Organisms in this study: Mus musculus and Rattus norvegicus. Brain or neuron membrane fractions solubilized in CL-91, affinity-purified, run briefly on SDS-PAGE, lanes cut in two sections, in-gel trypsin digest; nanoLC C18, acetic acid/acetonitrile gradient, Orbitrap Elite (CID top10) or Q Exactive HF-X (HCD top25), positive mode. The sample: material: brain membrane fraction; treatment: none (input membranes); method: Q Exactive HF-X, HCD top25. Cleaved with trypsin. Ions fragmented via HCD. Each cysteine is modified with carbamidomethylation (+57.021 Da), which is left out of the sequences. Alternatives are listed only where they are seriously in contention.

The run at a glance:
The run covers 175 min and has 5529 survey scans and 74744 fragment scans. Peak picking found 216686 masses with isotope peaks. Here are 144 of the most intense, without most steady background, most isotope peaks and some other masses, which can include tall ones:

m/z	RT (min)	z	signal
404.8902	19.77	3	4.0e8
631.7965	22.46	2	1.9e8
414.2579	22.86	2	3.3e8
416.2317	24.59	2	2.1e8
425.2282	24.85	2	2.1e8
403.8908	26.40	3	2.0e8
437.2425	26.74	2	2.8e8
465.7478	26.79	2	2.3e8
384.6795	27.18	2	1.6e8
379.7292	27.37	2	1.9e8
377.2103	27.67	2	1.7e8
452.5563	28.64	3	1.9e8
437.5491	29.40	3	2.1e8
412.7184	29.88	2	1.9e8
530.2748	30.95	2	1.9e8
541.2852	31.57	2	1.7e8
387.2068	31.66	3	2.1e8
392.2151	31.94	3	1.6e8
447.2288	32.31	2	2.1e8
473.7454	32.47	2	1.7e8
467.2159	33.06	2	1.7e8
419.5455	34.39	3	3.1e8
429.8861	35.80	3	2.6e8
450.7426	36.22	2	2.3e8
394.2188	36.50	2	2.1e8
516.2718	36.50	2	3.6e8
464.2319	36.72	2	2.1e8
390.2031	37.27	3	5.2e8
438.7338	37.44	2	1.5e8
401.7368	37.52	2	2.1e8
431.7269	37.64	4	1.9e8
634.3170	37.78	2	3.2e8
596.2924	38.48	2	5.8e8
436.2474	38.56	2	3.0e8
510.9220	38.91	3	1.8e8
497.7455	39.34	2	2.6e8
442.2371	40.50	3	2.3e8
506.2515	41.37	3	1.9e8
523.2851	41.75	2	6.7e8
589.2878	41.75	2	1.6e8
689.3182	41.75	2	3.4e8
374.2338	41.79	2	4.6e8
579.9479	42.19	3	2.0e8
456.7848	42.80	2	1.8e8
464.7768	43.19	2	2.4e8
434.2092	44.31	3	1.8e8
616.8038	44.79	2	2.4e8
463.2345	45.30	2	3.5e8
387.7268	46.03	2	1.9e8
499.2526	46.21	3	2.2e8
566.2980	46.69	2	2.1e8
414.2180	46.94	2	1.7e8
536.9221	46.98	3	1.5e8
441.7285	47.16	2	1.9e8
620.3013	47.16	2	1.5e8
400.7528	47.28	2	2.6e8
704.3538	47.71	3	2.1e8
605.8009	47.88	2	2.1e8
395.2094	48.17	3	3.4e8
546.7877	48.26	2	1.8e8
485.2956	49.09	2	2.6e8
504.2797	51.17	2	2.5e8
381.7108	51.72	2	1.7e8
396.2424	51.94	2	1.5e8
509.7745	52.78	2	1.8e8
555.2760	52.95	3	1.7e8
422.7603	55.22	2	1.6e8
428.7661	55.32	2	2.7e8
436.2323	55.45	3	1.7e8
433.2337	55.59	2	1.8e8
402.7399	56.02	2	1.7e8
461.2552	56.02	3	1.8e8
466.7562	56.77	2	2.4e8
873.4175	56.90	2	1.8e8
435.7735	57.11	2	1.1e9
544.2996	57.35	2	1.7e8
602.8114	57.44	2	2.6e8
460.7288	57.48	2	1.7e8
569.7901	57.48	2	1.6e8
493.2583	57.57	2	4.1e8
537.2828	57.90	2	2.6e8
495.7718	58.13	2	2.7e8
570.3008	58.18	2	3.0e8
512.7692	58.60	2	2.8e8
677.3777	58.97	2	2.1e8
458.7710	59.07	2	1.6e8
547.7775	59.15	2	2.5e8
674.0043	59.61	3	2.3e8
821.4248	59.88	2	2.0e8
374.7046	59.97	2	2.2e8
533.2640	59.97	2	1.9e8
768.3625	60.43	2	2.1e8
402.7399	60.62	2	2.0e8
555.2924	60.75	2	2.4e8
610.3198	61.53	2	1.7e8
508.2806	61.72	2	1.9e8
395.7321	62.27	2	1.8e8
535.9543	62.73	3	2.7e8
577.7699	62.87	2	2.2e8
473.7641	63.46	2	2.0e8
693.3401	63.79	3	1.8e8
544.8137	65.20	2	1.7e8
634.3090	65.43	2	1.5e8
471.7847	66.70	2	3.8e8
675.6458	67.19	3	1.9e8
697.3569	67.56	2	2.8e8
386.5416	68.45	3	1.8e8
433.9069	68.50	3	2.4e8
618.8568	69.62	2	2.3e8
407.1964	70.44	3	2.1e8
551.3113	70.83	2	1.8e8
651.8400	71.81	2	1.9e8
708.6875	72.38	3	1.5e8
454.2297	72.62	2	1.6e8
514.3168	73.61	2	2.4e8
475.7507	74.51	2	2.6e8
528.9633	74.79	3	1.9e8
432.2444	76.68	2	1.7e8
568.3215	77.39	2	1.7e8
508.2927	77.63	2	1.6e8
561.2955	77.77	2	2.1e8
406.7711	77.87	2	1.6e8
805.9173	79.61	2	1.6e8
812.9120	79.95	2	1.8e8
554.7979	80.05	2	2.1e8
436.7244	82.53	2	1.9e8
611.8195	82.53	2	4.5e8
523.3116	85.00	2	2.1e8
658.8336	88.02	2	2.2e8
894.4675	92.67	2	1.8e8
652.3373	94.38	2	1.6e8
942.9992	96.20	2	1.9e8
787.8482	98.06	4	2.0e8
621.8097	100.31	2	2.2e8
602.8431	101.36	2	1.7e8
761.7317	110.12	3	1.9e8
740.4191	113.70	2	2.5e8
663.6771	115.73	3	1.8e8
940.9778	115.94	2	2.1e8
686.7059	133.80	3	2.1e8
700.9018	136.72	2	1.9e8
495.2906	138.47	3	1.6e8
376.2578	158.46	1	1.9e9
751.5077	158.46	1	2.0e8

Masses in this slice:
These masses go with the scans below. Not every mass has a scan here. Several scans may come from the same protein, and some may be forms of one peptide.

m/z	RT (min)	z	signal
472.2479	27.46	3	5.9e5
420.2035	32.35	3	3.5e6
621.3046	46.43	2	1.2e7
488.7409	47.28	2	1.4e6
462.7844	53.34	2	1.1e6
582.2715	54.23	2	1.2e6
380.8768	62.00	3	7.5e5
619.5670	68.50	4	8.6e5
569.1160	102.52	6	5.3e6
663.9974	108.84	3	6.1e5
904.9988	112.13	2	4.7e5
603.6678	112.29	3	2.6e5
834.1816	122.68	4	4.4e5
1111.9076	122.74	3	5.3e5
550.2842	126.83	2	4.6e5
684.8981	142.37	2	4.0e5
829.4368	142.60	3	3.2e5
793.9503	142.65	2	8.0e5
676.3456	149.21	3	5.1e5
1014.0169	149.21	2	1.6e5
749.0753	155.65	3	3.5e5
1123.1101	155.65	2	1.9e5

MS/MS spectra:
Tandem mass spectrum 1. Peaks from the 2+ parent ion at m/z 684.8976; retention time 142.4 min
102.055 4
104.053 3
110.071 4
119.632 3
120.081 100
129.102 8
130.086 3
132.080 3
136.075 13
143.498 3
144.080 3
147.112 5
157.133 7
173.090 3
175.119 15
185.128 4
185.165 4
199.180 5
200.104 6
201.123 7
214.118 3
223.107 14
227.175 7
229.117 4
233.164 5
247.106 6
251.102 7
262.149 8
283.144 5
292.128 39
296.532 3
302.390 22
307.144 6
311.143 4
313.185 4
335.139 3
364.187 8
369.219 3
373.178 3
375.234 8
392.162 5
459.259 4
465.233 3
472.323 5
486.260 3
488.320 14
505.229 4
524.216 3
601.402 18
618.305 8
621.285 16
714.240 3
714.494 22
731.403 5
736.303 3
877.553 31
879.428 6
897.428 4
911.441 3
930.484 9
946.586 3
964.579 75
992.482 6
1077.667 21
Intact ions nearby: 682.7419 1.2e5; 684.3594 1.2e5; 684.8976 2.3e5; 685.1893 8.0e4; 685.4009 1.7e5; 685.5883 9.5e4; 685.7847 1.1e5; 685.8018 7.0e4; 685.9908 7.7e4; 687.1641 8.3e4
Fragment annotation:
m/z 120.081: Imm-F
m/z 136.075: Imm-Y
m/z 175.119: y1
m/z 199.180: internal LL-CO
m/z 201.123: internal LS
m/z 223.107: internal SY-CO
m/z 227.175: internal LL
m/z 251.102: internal SY
m/z 262.149: y2
m/z 292.128: b3
m/z 364.187: internal LSY
m/z 375.234: y3
m/z 488.320: y4
m/z 601.402: y5
m/z 714.494: y6
m/z 877.553: y7
m/z 946.586: y8-H2O
m/z 964.579: y8
m/z 1077.667: y9
Candidates: {"SGFLSYLLLLSR": "99%"}
From: BAI1-associated protein 3 (Baiap3, Q80TT2)

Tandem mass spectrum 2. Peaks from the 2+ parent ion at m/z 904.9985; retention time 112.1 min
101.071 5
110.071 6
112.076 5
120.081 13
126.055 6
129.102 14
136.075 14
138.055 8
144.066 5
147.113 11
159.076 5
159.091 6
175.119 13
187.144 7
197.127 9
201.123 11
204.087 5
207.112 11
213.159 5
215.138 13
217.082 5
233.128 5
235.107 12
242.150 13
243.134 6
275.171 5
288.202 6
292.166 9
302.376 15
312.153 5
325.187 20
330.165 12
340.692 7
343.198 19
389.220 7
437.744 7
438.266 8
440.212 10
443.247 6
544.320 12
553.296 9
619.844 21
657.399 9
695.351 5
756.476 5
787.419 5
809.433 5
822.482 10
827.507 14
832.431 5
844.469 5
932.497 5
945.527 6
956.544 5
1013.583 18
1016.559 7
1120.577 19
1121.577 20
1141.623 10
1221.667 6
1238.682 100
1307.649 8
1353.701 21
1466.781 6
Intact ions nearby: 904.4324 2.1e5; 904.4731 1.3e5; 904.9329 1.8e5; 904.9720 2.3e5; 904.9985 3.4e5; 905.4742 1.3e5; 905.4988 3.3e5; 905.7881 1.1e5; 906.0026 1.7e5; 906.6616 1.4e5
Fragment annotation:
m/z 101.071: a2
m/z 175.119: y1
m/z 187.144: internal LT-CO
m/z 197.127: internal LT-H2O
m/z 213.159: internal VL
m/z 215.138: internal LT
m/z 242.150: b3
m/z 288.202: y2
m/z 312.153: internal TLD-H2O
m/z 325.187: b4-H2O
m/z 330.165: internal TLD
m/z 343.198: b4
m/z 438.266: b5-H2O
m/z 443.247: internal LTLD
m/z 544.320: y5
m/z 553.296: b6-H2O
m/z 619.844: y13²⁺
m/z 657.399: y6
m/z 756.476: y7
m/z 827.507: y8
m/z 956.544: y9
m/z 1013.583: y10
m/z 1141.623: y12
m/z 1221.667: y13-NH3
m/z 1238.682: y13
m/z 1353.701: y14
m/z 1466.781: y15
Candidates: {"GALTLDPGAGEAVLGAQLR": "99%"}
From: Glutamate receptor ionotropic, NMDA 2D (Grin2d, Q03391)

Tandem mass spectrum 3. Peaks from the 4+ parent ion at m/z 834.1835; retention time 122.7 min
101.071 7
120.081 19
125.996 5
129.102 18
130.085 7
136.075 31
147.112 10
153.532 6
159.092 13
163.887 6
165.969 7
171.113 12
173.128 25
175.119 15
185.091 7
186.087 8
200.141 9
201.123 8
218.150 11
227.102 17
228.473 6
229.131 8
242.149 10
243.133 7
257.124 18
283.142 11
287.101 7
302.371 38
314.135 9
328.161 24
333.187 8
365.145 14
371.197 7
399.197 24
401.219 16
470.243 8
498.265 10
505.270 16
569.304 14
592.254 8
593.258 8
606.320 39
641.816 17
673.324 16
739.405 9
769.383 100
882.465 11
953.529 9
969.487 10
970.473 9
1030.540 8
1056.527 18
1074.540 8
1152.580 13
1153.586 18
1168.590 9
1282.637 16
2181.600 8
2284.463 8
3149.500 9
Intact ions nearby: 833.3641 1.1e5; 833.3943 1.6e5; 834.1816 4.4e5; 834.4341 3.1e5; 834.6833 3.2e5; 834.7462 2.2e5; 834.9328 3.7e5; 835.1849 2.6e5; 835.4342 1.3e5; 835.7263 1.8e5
Fragment annotation:
m/z 136.075: Imm-Y
m/z 171.113: internal AV
m/z 173.128: internal SL-CO
m/z 175.119: y1
m/z 185.091: internal SP
m/z 186.087: b3
m/z 201.123: internal SL
m/z 227.102: internal PE
m/z 229.131: y2-NH3
m/z 242.149: internal AAV
m/z 243.133: internal LE
m/z 257.124: b4
m/z 314.135: internal SPE
m/z 328.161: b5
m/z 333.187: y3
m/z 371.197: a6
m/z 399.197: b6
m/z 498.265: b7
m/z 505.270: y5
m/z 569.304: b8
m/z 606.320: y6
m/z 641.816: y12²⁺
m/z 739.405: b10
m/z 769.383: y7
m/z 882.465: y8
m/z 969.487: y9
m/z 1056.527: y10
m/z 1282.637: y12
Candidates: {"GGAAAAVAGLECASLLDKPVLSPESSIYTTASAR": "99%"}
From: Potassium voltage-gated channel subfamily B member 1 (Kcnb1, Q03717)

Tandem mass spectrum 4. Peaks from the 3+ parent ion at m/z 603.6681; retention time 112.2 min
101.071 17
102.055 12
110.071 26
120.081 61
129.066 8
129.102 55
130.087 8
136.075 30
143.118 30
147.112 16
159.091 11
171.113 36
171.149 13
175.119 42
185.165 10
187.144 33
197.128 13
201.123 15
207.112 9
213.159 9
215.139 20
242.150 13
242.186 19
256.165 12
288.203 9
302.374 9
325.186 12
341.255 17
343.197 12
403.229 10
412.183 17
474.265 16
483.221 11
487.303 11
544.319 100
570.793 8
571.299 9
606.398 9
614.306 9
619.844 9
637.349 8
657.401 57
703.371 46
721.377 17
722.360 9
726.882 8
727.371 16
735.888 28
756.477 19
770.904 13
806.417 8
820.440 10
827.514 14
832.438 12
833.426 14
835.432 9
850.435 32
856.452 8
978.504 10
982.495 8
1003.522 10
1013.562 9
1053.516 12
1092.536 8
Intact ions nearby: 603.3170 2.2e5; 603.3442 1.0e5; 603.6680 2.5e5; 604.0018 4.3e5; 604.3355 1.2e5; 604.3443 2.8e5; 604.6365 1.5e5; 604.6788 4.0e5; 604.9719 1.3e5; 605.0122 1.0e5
The same neutral mass as scan 2, at another charge and at about the same time. Shared peaks include scan 2's y1, y2, y5, y6, y7, y8, y10 and y13²⁺.
Fragment annotation:
m/z 101.071: a2
m/z 102.055: Imm-E
m/z 129.066: b2
m/z 175.119: y1
m/z 242.150: b3
m/z 288.203: y2
m/z 325.186: b4-H2O
m/z 343.197: b4
m/z 412.183: internal PGAGE
m/z 483.221: internal PGAGEA
m/z 487.303: y4
m/z 544.319: y5
m/z 571.299: b6
m/z 619.844: y13²⁺
m/z 657.401: y6
m/z 756.477: y7
m/z 827.514: y8
m/z 832.438: y17-NH3²⁺
m/z 835.432: b10-H2O
m/z 982.495: b11
m/z 1013.562: y10
m/z 1053.516: b12
Candidates: {"GALTLDPGAGEAVLGAQLR": "99%"}
From: Glutamate receptor ionotropic, NMDA 2D (Grin2d, Q03391)
Another precursor seems to contribute: LKVPPAINQFTQALDR (3+), giving b2 242.186, b3 341.255, y3 403.229, y4 474.265, b6 606.398, y6 703.371, y7 850.435, y8 978.504, y9 1092.536

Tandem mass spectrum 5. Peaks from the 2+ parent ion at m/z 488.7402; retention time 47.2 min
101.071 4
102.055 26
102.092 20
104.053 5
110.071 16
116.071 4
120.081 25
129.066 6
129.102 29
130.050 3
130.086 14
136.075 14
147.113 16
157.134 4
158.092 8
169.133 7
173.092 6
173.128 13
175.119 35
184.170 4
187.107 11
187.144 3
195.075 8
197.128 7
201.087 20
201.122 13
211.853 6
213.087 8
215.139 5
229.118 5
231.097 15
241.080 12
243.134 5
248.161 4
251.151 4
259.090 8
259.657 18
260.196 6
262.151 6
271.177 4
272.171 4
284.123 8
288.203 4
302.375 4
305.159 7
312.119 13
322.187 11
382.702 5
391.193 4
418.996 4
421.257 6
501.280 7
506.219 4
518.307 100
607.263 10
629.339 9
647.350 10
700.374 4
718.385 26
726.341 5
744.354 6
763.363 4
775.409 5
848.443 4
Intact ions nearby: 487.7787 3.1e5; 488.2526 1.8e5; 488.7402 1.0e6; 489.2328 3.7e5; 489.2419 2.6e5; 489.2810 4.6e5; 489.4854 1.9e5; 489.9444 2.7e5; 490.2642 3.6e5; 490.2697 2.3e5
Fragment annotation:
m/z 102.055: a1
m/z 120.081: Imm-F
m/z 158.092: y1-NH3
m/z 169.133: internal PV-CO
m/z 173.092: internal EA-CO
m/z 175.119: y1
m/z 197.128: internal PV
m/z 201.087: internal EA
m/z 231.097: a2
m/z 241.080: b2-H2O
m/z 259.090: b2
m/z 259.657: y4²⁺
m/z 305.159: y2-NH3
m/z 312.119: b3-H2O
m/z 322.187: y2
m/z 421.257: y3
m/z 501.280: y4-NH3
m/z 518.307: y4
m/z 629.339: y5-H2O
m/z 647.350: y5
m/z 700.374: y6-H2O
m/z 718.385: y6
Candidates: {"EEAEPVFR": "99%"}
From: Glutamate receptor ionotropic, NMDA 2D (Grin2d, Q03391)

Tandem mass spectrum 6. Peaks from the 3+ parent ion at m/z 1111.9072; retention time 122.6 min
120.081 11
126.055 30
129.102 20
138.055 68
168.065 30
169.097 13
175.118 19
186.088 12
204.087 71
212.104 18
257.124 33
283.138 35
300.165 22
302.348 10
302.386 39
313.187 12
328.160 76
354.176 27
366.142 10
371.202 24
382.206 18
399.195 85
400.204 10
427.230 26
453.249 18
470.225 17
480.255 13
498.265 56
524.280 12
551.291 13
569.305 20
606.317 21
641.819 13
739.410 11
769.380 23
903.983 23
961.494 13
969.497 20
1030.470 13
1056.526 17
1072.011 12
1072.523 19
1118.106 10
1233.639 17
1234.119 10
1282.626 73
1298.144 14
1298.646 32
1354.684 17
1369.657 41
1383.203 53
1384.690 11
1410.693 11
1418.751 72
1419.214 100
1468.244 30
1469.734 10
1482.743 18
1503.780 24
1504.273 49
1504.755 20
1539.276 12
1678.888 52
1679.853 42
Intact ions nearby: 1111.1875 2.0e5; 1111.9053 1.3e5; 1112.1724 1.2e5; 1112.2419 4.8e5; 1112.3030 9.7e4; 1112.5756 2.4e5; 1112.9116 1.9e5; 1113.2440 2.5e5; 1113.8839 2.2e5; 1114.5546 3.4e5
The same neutral mass as scan 3, at another charge and at about the same time. Recurring here: scan 3's b10, y1, y6, y7, y9, y10, y12 and y12²⁺.
Fragment annotation:
m/z 175.118: y1
m/z 186.088: b3
m/z 257.124: b4
m/z 300.165: a5
m/z 313.187: internal AAAV
m/z 328.160: b5
m/z 371.202: a6
m/z 399.195: b6
m/z 400.204: b6 M+1
m/z 480.255: b7-H2O
m/z 498.265: b7
m/z 551.291: b8-H2O
m/z 569.305: b8
m/z 606.317: y6
m/z 641.819: y12²⁺
m/z 739.410: b10
m/z 769.380: y7
m/z 903.983: y17²⁺
m/z 961.494: y18²⁺
m/z 969.497: y9
m/z 1056.526: y10
m/z 1118.106: y21²⁺
m/z 1233.639: y23²⁺
m/z 1282.626: y12
m/z 1298.144: y24²⁺
m/z 1298.646: y24²⁺ M+1
m/z 1354.684: y25²⁺
m/z 1369.657: y13
m/z 1383.203: y26²⁺
m/z 1468.244: y28²⁺
m/z 1482.743: y14
m/z 1503.780: y29²⁺
m/z 1504.273: y29²⁺ M+1
m/z 1504.755: y29²⁺ M+2
m/z 1539.276: y30²⁺
m/z 1678.888: y16
Candidates: {"GGAAAAVAGLECASLLDKPVLSPESSIYTTASAR": "99%"}
From: Potassium voltage-gated channel subfamily B member 1 (Kcnb1, Q03717)

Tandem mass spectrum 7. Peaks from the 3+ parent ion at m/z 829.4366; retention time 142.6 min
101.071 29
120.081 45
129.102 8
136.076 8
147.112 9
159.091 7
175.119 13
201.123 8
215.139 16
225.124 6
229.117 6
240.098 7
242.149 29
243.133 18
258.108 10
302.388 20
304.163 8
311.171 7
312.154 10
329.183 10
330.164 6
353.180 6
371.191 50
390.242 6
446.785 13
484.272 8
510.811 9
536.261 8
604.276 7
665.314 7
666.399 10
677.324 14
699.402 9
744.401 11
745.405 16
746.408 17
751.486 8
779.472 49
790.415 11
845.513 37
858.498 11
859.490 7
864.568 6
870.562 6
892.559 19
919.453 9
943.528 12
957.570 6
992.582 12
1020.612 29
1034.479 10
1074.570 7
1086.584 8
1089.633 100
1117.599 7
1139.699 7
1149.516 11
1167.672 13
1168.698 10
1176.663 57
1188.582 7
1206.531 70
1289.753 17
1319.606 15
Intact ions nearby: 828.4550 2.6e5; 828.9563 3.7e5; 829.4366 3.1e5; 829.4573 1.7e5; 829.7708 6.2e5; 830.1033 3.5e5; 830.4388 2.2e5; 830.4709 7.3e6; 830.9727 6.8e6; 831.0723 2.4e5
Fragment annotation:
m/z 101.071: Imm-Q
m/z 120.081: Imm-F
m/z 175.119: y1
m/z 304.163: y2
m/z 330.164: y5-H2O²⁺
m/z 390.242: b7²⁺
m/z 446.785: b8²⁺
m/z 510.811: b9²⁺
m/z 666.399: b6
m/z 677.324: y5
m/z 751.486: a7
m/z 779.472: b7
m/z 790.415: y6
m/z 864.568: a8
m/z 892.559: b8
m/z 919.453: y7
m/z 1020.612: b9
m/z 1034.479: y8
m/z 1139.699: a10
m/z 1149.516: y9
m/z 1167.672: b10
m/z 1206.531: y10
m/z 1319.606: y11
Candidates: {"RPIDLALLQFLGDDEIEMLER": "99%"}
From: Glutamate receptor ionotropic, NMDA 2D (Grin2d, Q03391)

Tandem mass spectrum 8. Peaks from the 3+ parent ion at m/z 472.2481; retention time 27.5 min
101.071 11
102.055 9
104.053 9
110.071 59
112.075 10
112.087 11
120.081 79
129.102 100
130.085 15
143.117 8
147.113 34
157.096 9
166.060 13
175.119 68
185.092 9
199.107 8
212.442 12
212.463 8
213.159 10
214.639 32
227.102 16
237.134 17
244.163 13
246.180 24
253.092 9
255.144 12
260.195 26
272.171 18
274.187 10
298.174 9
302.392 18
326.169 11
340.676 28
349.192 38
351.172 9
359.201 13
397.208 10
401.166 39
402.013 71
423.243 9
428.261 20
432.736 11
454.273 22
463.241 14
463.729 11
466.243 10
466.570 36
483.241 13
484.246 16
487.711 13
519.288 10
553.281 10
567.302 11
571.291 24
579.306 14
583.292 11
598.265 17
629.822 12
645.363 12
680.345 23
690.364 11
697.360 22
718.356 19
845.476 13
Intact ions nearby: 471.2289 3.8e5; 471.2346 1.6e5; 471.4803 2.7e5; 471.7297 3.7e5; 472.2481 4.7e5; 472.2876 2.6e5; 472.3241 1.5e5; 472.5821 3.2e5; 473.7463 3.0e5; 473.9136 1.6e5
Fragment annotation:
m/z 101.071: Imm-Q
m/z 112.087: Imm-R-NH3
m/z 120.081: Imm-F
m/z 175.119: y1
m/z 214.639: y3²⁺
m/z 255.144: y2-NH3
m/z 272.171: y2
m/z 340.676: y6-NH3²⁺
m/z 349.192: y6²⁺
m/z 351.172: b6-NH3²⁺
m/z 428.261: y3
m/z 466.243: y8²⁺
m/z 466.570: p-NH3³⁺
m/z 484.246: b4
m/z 553.281: b5-H2O
m/z 571.291: b5
m/z 583.292: y5-NH3
m/z 629.822: y11²⁺
m/z 680.345: y6-NH3
m/z 690.364: a6
m/z 697.360: y6
m/z 718.356: b6
Candidates: {"RQQASFPGDRPR": "99%"}
From: Neurofascin (Nfasc, A0A087WPX3)

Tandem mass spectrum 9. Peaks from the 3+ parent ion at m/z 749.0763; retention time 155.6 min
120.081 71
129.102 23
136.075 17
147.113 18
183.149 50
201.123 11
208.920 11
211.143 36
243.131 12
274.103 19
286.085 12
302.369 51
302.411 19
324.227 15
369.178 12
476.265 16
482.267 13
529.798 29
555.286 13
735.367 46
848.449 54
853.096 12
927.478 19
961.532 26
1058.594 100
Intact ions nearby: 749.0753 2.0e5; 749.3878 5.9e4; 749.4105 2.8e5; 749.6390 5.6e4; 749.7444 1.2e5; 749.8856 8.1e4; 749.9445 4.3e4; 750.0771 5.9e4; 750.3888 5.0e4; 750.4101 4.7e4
Fragment annotation:
m/z 120.081: Imm-F
m/z 129.102: y1-H2O
m/z 147.113: y1
m/z 183.149: internal LP-CO
m/z 201.123: internal TV
m/z 211.143: internal LP
m/z 274.103: b3
m/z 324.227: internal LPL
m/z 369.178: b4-H2O
m/z 476.265: y4
m/z 482.267: b5-H2O
m/z 529.798: y9²⁺
m/z 735.367: y6
m/z 848.449: y7
m/z 927.478: b9
m/z 961.532: y8
m/z 1058.594: y9
Candidates: {"GDTLLQALDFLPLLMQTVEK": "90%"}
From: Stalled ribosome sensor GCN1 (Gcn1, E9PVA8)

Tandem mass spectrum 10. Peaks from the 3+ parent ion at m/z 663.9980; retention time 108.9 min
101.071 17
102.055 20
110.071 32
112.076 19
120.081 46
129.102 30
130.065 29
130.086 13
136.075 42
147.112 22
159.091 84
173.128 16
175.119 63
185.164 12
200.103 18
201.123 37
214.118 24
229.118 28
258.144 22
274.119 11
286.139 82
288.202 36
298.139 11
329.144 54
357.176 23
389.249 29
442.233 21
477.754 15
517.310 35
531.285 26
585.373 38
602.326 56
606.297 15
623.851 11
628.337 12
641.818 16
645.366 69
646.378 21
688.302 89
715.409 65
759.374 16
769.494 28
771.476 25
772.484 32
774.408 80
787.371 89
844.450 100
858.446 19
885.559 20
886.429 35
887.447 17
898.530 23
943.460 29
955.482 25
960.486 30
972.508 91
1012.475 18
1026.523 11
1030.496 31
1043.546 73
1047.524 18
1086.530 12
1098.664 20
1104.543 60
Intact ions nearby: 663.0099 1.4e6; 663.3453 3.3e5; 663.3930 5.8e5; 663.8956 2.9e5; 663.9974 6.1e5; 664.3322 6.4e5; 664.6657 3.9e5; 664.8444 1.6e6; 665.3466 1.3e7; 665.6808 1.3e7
Fragment annotation:
m/z 101.071: Imm-Q
m/z 102.055: Imm-E
m/z 159.091: Imm-W
m/z 175.119: y1
m/z 288.202: y2
m/z 389.249: y3
m/z 517.310: y4
m/z 628.337: y5-NH3
m/z 645.366: y5
m/z 646.378: y5 M+1
m/z 688.302: b5
m/z 759.374: a6
m/z 774.408: y6
m/z 787.371: b6
m/z 858.446: a7
m/z 886.429: b7
m/z 887.447: b7 M+1
m/z 943.460: b8
m/z 960.486: y7
m/z 1012.475: b9-H2O
m/z 1030.496: b9
m/z 1047.524: y8
m/z 1086.530: y9-H2O
m/z 1104.543: y9
Candidates: {"DRTWEVVGSWEQQTLR": "99%"}
From: Glutamate receptor ionotropic, NMDA 2D (Grin2d, Q03391)

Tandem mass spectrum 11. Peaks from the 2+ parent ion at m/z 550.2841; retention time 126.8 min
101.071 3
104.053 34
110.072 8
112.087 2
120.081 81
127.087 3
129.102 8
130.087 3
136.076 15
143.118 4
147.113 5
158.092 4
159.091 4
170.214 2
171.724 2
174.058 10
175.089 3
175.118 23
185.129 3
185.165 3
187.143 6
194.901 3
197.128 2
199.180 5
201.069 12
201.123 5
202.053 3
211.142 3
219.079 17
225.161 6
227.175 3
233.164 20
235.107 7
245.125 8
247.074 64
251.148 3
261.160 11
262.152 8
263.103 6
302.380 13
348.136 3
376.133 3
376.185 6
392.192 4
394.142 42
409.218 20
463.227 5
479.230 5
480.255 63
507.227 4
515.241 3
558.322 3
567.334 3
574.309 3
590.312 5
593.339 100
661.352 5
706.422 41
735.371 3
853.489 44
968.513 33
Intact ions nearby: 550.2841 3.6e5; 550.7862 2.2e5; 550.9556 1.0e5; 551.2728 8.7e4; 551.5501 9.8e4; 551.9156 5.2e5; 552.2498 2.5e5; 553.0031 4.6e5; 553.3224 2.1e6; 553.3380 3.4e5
Fragment annotation:
m/z 104.053: Imm-M
m/z 112.087: Imm-R-NH3
m/z 120.081: Imm-F
m/z 158.092: y1-NH3
m/z 175.118: y1
m/z 185.129: internal LA
m/z 199.180: internal LL-CO
m/z 219.079: a2
m/z 227.175: internal LL
m/z 233.164: internal FL-CO
m/z 235.107: internal FS
m/z 245.125: y2-NH3
m/z 247.074: b2
m/z 261.160: internal FL
m/z 262.152: y2
m/z 263.103: internal DF
m/z 376.133: b3-H2O
m/z 376.185: internal DFL
m/z 392.192: y3-NH3
m/z 394.142: b3
m/z 409.218: y3
m/z 463.227: y4-NH3
m/z 479.230: a4
m/z 480.255: y4
m/z 507.227: b4
m/z 593.339: y5
m/z 706.422: y6
m/z 853.489: y7
m/z 968.513: y8
Candidates: {"MDFLLAFSR": "99%"}
From: Glutamate receptor ionotropic, NMDA 2D (Grin2d, Q03391)

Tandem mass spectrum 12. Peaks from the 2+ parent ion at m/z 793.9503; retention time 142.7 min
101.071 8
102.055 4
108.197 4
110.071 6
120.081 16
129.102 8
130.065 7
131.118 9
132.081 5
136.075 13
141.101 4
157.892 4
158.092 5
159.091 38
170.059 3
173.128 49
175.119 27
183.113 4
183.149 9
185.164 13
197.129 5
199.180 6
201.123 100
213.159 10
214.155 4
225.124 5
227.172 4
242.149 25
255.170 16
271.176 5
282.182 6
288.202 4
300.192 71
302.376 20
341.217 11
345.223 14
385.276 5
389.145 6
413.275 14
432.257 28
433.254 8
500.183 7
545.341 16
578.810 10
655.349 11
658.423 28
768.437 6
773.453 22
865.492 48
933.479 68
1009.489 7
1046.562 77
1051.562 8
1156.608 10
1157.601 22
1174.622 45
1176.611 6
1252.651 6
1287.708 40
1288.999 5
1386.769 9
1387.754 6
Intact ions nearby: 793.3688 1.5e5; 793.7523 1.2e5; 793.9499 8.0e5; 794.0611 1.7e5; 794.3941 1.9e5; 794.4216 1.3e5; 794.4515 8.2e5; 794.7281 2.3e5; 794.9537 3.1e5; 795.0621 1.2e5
Fragment annotation:
m/z 101.071: Imm-Q
m/z 158.092: y1-NH3
m/z 173.128: a2
m/z 175.119: y1
m/z 183.113: b2-H2O
m/z 185.164: internal LV-CO
m/z 199.180: internal LL-CO
m/z 201.123: b2
m/z 213.159: internal LV
m/z 214.155: internal LQ-CO
m/z 227.172: internal LL
m/z 242.149: internal LQ
m/z 271.176: y2-NH3
m/z 282.182: b3-H2O
m/z 288.202: y2
m/z 300.192: b3
m/z 341.217: internal VLQ
m/z 345.223: y3
m/z 385.276: a4
m/z 389.145: internal LCD
m/z 413.275: b4
m/z 432.257: y4
m/z 433.254: y4 M+1
m/z 545.341: y5
m/z 578.810: y10-H2O²⁺
m/z 658.423: y6
m/z 773.453: y7
m/z 933.479: y8
m/z 1046.562: y9
m/z 1156.608: y10-H2O
m/z 1157.601: y10-NH3
m/z 1174.622: y10
m/z 1287.708: y11
m/z 1386.769: y12
m/z 1387.754: y12 M+1
Candidates: {"SLVLQLCDLLSGLR": "99%"}
From: Glutamate receptor ionotropic, NMDA 2D (Grin2d, Q03391)
Another precursor seems to contribute: GFNYHQGPEWLWPIGYFLR (3+), giving y5 655.349, y6 768.437, y7 865.492, y8 1051.562

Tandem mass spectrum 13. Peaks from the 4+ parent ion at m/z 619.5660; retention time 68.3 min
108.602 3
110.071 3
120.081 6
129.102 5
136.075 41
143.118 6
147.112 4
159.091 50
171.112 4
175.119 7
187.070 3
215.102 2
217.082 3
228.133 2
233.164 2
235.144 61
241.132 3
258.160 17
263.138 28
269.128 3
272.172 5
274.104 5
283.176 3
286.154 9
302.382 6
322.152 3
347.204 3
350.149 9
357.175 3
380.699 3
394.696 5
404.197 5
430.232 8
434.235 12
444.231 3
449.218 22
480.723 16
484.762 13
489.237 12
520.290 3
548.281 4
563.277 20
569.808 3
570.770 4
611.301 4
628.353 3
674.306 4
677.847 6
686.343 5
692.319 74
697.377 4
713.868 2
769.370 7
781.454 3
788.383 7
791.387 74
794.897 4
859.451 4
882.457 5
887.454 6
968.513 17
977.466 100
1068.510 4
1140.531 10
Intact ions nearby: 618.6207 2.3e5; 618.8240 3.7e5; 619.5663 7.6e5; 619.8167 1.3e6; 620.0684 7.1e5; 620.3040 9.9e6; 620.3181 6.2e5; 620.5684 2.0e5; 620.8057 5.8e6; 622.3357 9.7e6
Fragment annotation:
m/z 120.081: Imm-F
m/z 129.102: y1-H2O
m/z 136.075: Imm-Y
m/z 147.112: y1
m/z 233.164: a2
m/z 394.696: b6²⁺
m/z 444.231: b7²⁺
m/z 484.762: y10²⁺
m/z 569.808: y12²⁺
m/z 611.301: y6-H2O
m/z 628.353: b5
m/z 677.847: y14²⁺
m/z 686.343: y7
m/z 788.383: b6
m/z 794.897: y16²⁺
m/z 859.451: a7
m/z 887.454: b7
m/z 968.513: y10
Candidates: {"FLRPNCVYASEGLPGKGPGAQEK": "90%"}
From: Potassium voltage-gated channel subfamily B member 1 (Kcnb1, Q03717)
Another precursor seems to contribute: VYWVEESTAR (2+), giving y1 175.119, b2 263.138, y3 347.204, y4 434.235, b3 449.218, b4 548.281, y5 563.277, y6 692.319, y7 791.387, y8 977.466, y9 1140.531

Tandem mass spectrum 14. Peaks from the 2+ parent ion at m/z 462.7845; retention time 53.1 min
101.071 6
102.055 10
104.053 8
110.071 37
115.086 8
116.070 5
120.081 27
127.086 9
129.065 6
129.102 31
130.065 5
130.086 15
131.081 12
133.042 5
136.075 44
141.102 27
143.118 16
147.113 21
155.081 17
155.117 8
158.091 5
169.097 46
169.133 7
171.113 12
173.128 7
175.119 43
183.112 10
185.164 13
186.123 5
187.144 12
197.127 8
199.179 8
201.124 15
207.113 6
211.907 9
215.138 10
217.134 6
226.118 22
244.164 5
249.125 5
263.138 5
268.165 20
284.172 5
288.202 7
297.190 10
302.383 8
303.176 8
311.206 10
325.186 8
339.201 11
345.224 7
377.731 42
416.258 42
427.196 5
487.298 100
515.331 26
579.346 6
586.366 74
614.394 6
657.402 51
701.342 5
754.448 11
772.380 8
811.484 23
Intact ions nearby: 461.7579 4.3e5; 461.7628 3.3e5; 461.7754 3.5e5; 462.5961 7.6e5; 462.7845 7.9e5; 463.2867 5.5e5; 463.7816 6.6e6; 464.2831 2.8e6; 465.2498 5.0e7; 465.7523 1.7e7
Fragment annotation:
m/z 127.086: internal GP-CO
m/z 141.102: internal PA-CO
m/z 143.118: a2
m/z 155.081: internal GP
m/z 158.091: y1-NH3
m/z 169.097: internal PA
m/z 171.113: b2
m/z 175.119: y1
m/z 226.118: internal GPA
m/z 268.165: b3
m/z 311.206: a4
m/z 325.186: internal GPAV
m/z 339.201: b4
m/z 345.224: y3
m/z 377.731: y8²⁺
m/z 416.258: y4
m/z 487.298: y5
m/z 586.366: y6
m/z 657.402: y7
m/z 754.448: y8
m/z 811.484: y9
Candidates: {"LGPAVAAAVR": "99%"}
From: Glutamate receptor ionotropic, NMDA 2D (Grin2d, Q03391)
Another precursor seems to contribute: KQEEVSAVVLQR (3+), giving y2 303.176, y4 515.331, y5 614.394, b6 701.342, b7 772.380

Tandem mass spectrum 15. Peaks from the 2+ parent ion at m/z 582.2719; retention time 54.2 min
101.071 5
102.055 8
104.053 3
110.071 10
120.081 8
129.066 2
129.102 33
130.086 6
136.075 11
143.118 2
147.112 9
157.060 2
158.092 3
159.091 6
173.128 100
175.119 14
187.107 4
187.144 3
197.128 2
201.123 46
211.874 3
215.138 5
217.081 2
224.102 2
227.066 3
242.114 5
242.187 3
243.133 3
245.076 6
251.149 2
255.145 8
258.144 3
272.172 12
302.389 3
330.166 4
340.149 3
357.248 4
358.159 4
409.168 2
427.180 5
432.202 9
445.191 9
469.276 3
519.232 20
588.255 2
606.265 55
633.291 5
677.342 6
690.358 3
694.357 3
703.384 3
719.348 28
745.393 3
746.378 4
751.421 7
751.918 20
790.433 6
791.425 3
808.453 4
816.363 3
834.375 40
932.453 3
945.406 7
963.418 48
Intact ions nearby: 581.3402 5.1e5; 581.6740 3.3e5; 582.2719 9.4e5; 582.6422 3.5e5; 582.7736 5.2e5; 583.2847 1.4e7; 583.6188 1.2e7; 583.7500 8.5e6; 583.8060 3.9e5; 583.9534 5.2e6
Fragment annotation:
m/z 102.055: Imm-E
m/z 158.092: y1-NH3
m/z 173.128: a2
m/z 175.119: y1
m/z 201.123: b2
m/z 215.138: internal LE-CO
m/z 217.081: internal ED-CO
m/z 227.066: internal ED-H2O
m/z 243.133: internal LE
m/z 245.076: internal ED
m/z 255.145: y2-NH3
m/z 272.172: y2
m/z 330.166: b3
m/z 340.149: internal LED-H2O
m/z 358.159: internal LED
m/z 427.180: b4-H2O
m/z 432.202: y3
m/z 445.191: b4
m/z 519.232: y4
m/z 588.255: y5-H2O
m/z 606.265: y5
m/z 719.348: y6
m/z 816.363: y7-H2O
m/z 834.375: y7
m/z 945.406: y8-H2O
m/z 963.418: y8
Candidates: {"SLEDLSSCPR": "99%"}
From: Glutamate receptor ionotropic, NMDA 2D (Grin2d, Q03391)

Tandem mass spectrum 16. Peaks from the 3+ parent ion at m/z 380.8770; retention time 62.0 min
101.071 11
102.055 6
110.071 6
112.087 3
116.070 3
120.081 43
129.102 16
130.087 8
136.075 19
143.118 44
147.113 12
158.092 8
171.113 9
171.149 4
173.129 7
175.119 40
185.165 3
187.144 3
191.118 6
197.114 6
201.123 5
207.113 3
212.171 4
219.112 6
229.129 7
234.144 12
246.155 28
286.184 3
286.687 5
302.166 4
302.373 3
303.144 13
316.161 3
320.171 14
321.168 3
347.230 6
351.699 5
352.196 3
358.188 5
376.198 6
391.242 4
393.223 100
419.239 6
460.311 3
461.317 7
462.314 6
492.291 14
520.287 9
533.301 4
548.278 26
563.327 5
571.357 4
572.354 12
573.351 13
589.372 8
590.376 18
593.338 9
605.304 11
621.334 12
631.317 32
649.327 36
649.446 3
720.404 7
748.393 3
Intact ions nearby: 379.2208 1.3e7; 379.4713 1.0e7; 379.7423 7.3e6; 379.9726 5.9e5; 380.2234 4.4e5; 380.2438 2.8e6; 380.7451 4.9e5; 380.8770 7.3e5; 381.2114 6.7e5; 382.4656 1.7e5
Fragment annotation:
m/z 102.055: Imm-E
m/z 112.087: Imm-R-NH3
m/z 120.081: Imm-F
m/z 136.075: Imm-Y
m/z 158.092: y1-NH3
m/z 173.129: internal TV-CO
m/z 175.119: y1
m/z 191.118: internal FA-CO
m/z 197.114: y3²⁺
m/z 201.123: internal TV
m/z 219.112: internal FA
m/z 229.129: y2-NH3
m/z 246.155: y2
m/z 303.144: b2-NH3
m/z 316.161: b5-H2O²⁺
m/z 320.171: b2
m/z 376.198: y3-NH3
m/z 391.242: a3
m/z 393.223: y3
m/z 419.239: b3
m/z 492.291: y4
m/z 520.287: a4
m/z 548.278: b4
m/z 593.338: y5
m/z 621.334: a5
m/z 631.317: b5-H2O
m/z 649.327: b5
m/z 720.404: a6
m/z 748.393: b6
Candidates: {"YRVETVFAR": "99%"}
From: Phosphatidylinositol 4,5-bisphosphate 5-phosphatase A (Inpp5j, P59644)

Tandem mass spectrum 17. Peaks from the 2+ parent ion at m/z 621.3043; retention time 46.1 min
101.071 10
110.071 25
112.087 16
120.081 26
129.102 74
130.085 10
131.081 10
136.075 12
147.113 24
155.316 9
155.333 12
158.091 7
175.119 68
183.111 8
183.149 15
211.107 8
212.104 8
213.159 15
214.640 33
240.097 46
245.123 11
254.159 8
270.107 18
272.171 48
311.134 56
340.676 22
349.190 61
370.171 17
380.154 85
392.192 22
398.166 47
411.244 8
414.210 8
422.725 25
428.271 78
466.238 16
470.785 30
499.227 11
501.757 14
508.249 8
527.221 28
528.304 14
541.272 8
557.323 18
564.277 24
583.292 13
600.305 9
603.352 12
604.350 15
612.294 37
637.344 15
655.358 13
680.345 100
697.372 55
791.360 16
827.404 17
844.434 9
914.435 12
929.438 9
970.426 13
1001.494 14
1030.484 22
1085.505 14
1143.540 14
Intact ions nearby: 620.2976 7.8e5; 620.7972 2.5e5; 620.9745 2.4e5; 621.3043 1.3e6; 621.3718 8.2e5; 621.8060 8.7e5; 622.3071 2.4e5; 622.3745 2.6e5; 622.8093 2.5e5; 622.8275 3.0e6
Compared with scan 8, the neutral mass is about 173.13 Da lighter. The peaks in common include scan 8's y1, y2, y3, y6, y6²⁺ and y8²⁺. Shifted by that mass: that scan's b5 to 398.166 (b4 here).
Fragment annotation:
m/z 101.071: Imm-Q
m/z 112.087: Imm-R-NH3
m/z 120.081: Imm-F
m/z 158.091: y1-NH3
m/z 175.119: y1
m/z 212.104: a2
m/z 240.097: b2
m/z 245.123: internal FP
m/z 254.159: y2-H2O
m/z 270.107: internal PGD
m/z 272.171: y2
m/z 311.134: b3
m/z 340.676: y6-NH3²⁺
m/z 349.190: y6²⁺
m/z 370.171: a4
m/z 380.154: b4-H2O
m/z 398.166: b4
m/z 411.244: y3-NH3
m/z 414.210: y7-NH3²⁺
m/z 422.725: y7²⁺
m/z 428.271: y3
m/z 466.238: y8²⁺
m/z 501.757: y9²⁺
m/z 527.221: b5-H2O
m/z 583.292: y5-NH3
m/z 612.294: p-H2O²⁺
m/z 680.345: y6-NH3
m/z 697.372: y6
m/z 844.434: y7
m/z 970.426: b9
Candidates: {"(pyro)-QQASFPGDRPR": "99%"}
From: Neurofascin (Nfasc, A0A087WPX3)

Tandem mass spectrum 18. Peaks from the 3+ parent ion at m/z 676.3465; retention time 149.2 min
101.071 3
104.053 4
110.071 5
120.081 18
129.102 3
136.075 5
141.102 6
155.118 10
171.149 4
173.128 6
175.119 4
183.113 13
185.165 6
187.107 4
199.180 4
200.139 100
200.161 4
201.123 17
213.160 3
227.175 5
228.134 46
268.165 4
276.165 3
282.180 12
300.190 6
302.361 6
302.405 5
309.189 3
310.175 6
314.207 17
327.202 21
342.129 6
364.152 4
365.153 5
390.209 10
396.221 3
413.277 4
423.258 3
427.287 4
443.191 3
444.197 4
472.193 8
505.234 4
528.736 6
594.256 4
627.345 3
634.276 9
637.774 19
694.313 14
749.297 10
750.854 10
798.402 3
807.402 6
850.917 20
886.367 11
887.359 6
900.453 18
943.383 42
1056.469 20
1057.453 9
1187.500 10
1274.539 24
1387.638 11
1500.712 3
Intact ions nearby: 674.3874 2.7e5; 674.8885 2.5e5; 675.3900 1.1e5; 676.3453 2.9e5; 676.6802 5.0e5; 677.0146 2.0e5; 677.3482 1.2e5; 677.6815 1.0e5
Fragment annotation:
m/z 104.053: Imm-M
m/z 110.071: Imm-H
m/z 173.128: internal SL-CO
m/z 175.119: y1
m/z 183.113: internal SL-H2O
m/z 185.165: internal LV-CO
m/z 187.107: internal VS
m/z 199.180: internal LL-CO
m/z 200.139: a2
m/z 201.123: internal SL
m/z 213.160: internal LV
m/z 227.175: internal LL
m/z 228.134: b2
m/z 276.165: y2
m/z 282.180: internal LVS-H2O
m/z 300.190: internal LVS
m/z 309.189: b3-H2O
m/z 310.175: b3-NH3
m/z 314.207: internal SLL
m/z 327.202: b3
m/z 390.209: y3
m/z 396.221: b4-H2O
m/z 413.277: internal LVSL
m/z 427.287: internal SLLL
m/z 472.193: y8²⁺
m/z 505.234: y4
m/z 528.736: y9²⁺
m/z 594.256: y10²⁺
m/z 634.276: y5
m/z 637.774: y11²⁺
m/z 694.313: y12²⁺
m/z 749.297: y6
m/z 750.854: y13²⁺
m/z 798.402: y14-H2O²⁺
m/z 807.402: y14²⁺
m/z 850.917: y15²⁺
m/z 886.367: y7
m/z 887.359: y7 M+1
m/z 900.453: y16²⁺
m/z 943.383: y8
m/z 1056.469: y9
m/z 1187.500: y10
m/z 1274.539: y11
m/z 1387.638: y12
m/z 1500.712: y13
Candidates: {"NLVSLLLSMLGHDEDNTR": "99%"}
From: Stalled ribosome sensor GCN1 (Gcn1, E9PVA8)

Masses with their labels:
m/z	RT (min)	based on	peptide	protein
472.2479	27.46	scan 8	RQQASFPGDRPR	Nfasc
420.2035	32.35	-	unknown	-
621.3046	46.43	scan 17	(pyro)-QQASFPGDRPR	Nfasc
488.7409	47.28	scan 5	EEAEPVFR	Grin2d
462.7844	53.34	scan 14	LGPAVAAAVR	Grin2d
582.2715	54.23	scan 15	SLEDLSSCPR	Grin2d
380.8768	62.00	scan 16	YRVETVFAR	Inpp5j
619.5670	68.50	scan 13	FLRPNCVYASEGLPGKGPGAQEK	Kcnb1
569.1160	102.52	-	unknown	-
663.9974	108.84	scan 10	DRTWEVVGSWEQQTLR	Grin2d
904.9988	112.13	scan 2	GALTLDPGAGEAVLGAQLR	Grin2d
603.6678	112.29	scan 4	GALTLDPGAGEAVLGAQLR	Grin2d
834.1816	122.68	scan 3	GGAAAAVAGLECASLLDKPVLSPESSIYTTASAR	Kcnb1
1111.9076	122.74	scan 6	GGAAAAVAGLECASLLDKPVLSPESSIYTTASAR	Kcnb1
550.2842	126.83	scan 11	MDFLLAFSR	Grin2d
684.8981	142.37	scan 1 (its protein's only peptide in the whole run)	SGFLSYLLLLSR	Baiap3 (rests on one peptide)
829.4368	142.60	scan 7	RPIDLALLQFLGDDEIEMLER	Grin2d
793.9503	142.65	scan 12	SLVLQLCDLLSGLR	Grin2d
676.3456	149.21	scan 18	NLVSLLLSMLGHDEDNTR	Gcn1
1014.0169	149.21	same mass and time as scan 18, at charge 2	NLVSLLLSMLGHDEDNTR	Gcn1
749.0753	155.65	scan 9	GDTLLQALDFLPLLMQTVEK	Gcn1
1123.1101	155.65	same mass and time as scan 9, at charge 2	GDTLLQALDFLPLLMQTVEK	Gcn1

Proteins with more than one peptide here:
- Scans 2, 4, 5, 7, 10, 11, 12, 14 and 15: 8 peptides of Glutamate receptor ionotropic, NMDA 2D (Grin2d, Q03391). These scans cover residues 66-75, 95-108, 216-234, 248-255, 392-407, 798-818, 880-888 and 1258-1267 of its 1323 residues.
- Scans 3, 6 and 13: 2 peptides of Potassium voltage-gated channel subfamily B member 1 (Kcnb1, Q03717). These scans cover residues 698-731 and 807-829 of its 857 residues.
- Scans 8 and 17: 2 peptides of Neurofascin (Nfasc, A0A087WPX3). These scans cover residues 881-892 of its 1347 residues.
- Scans 9 and 18: 2 peptides of Stalled ribosome sensor GCN1 (Gcn1, E9PVA8). These scans cover residues 456-475 and 2426-2443 of its 2671 residues.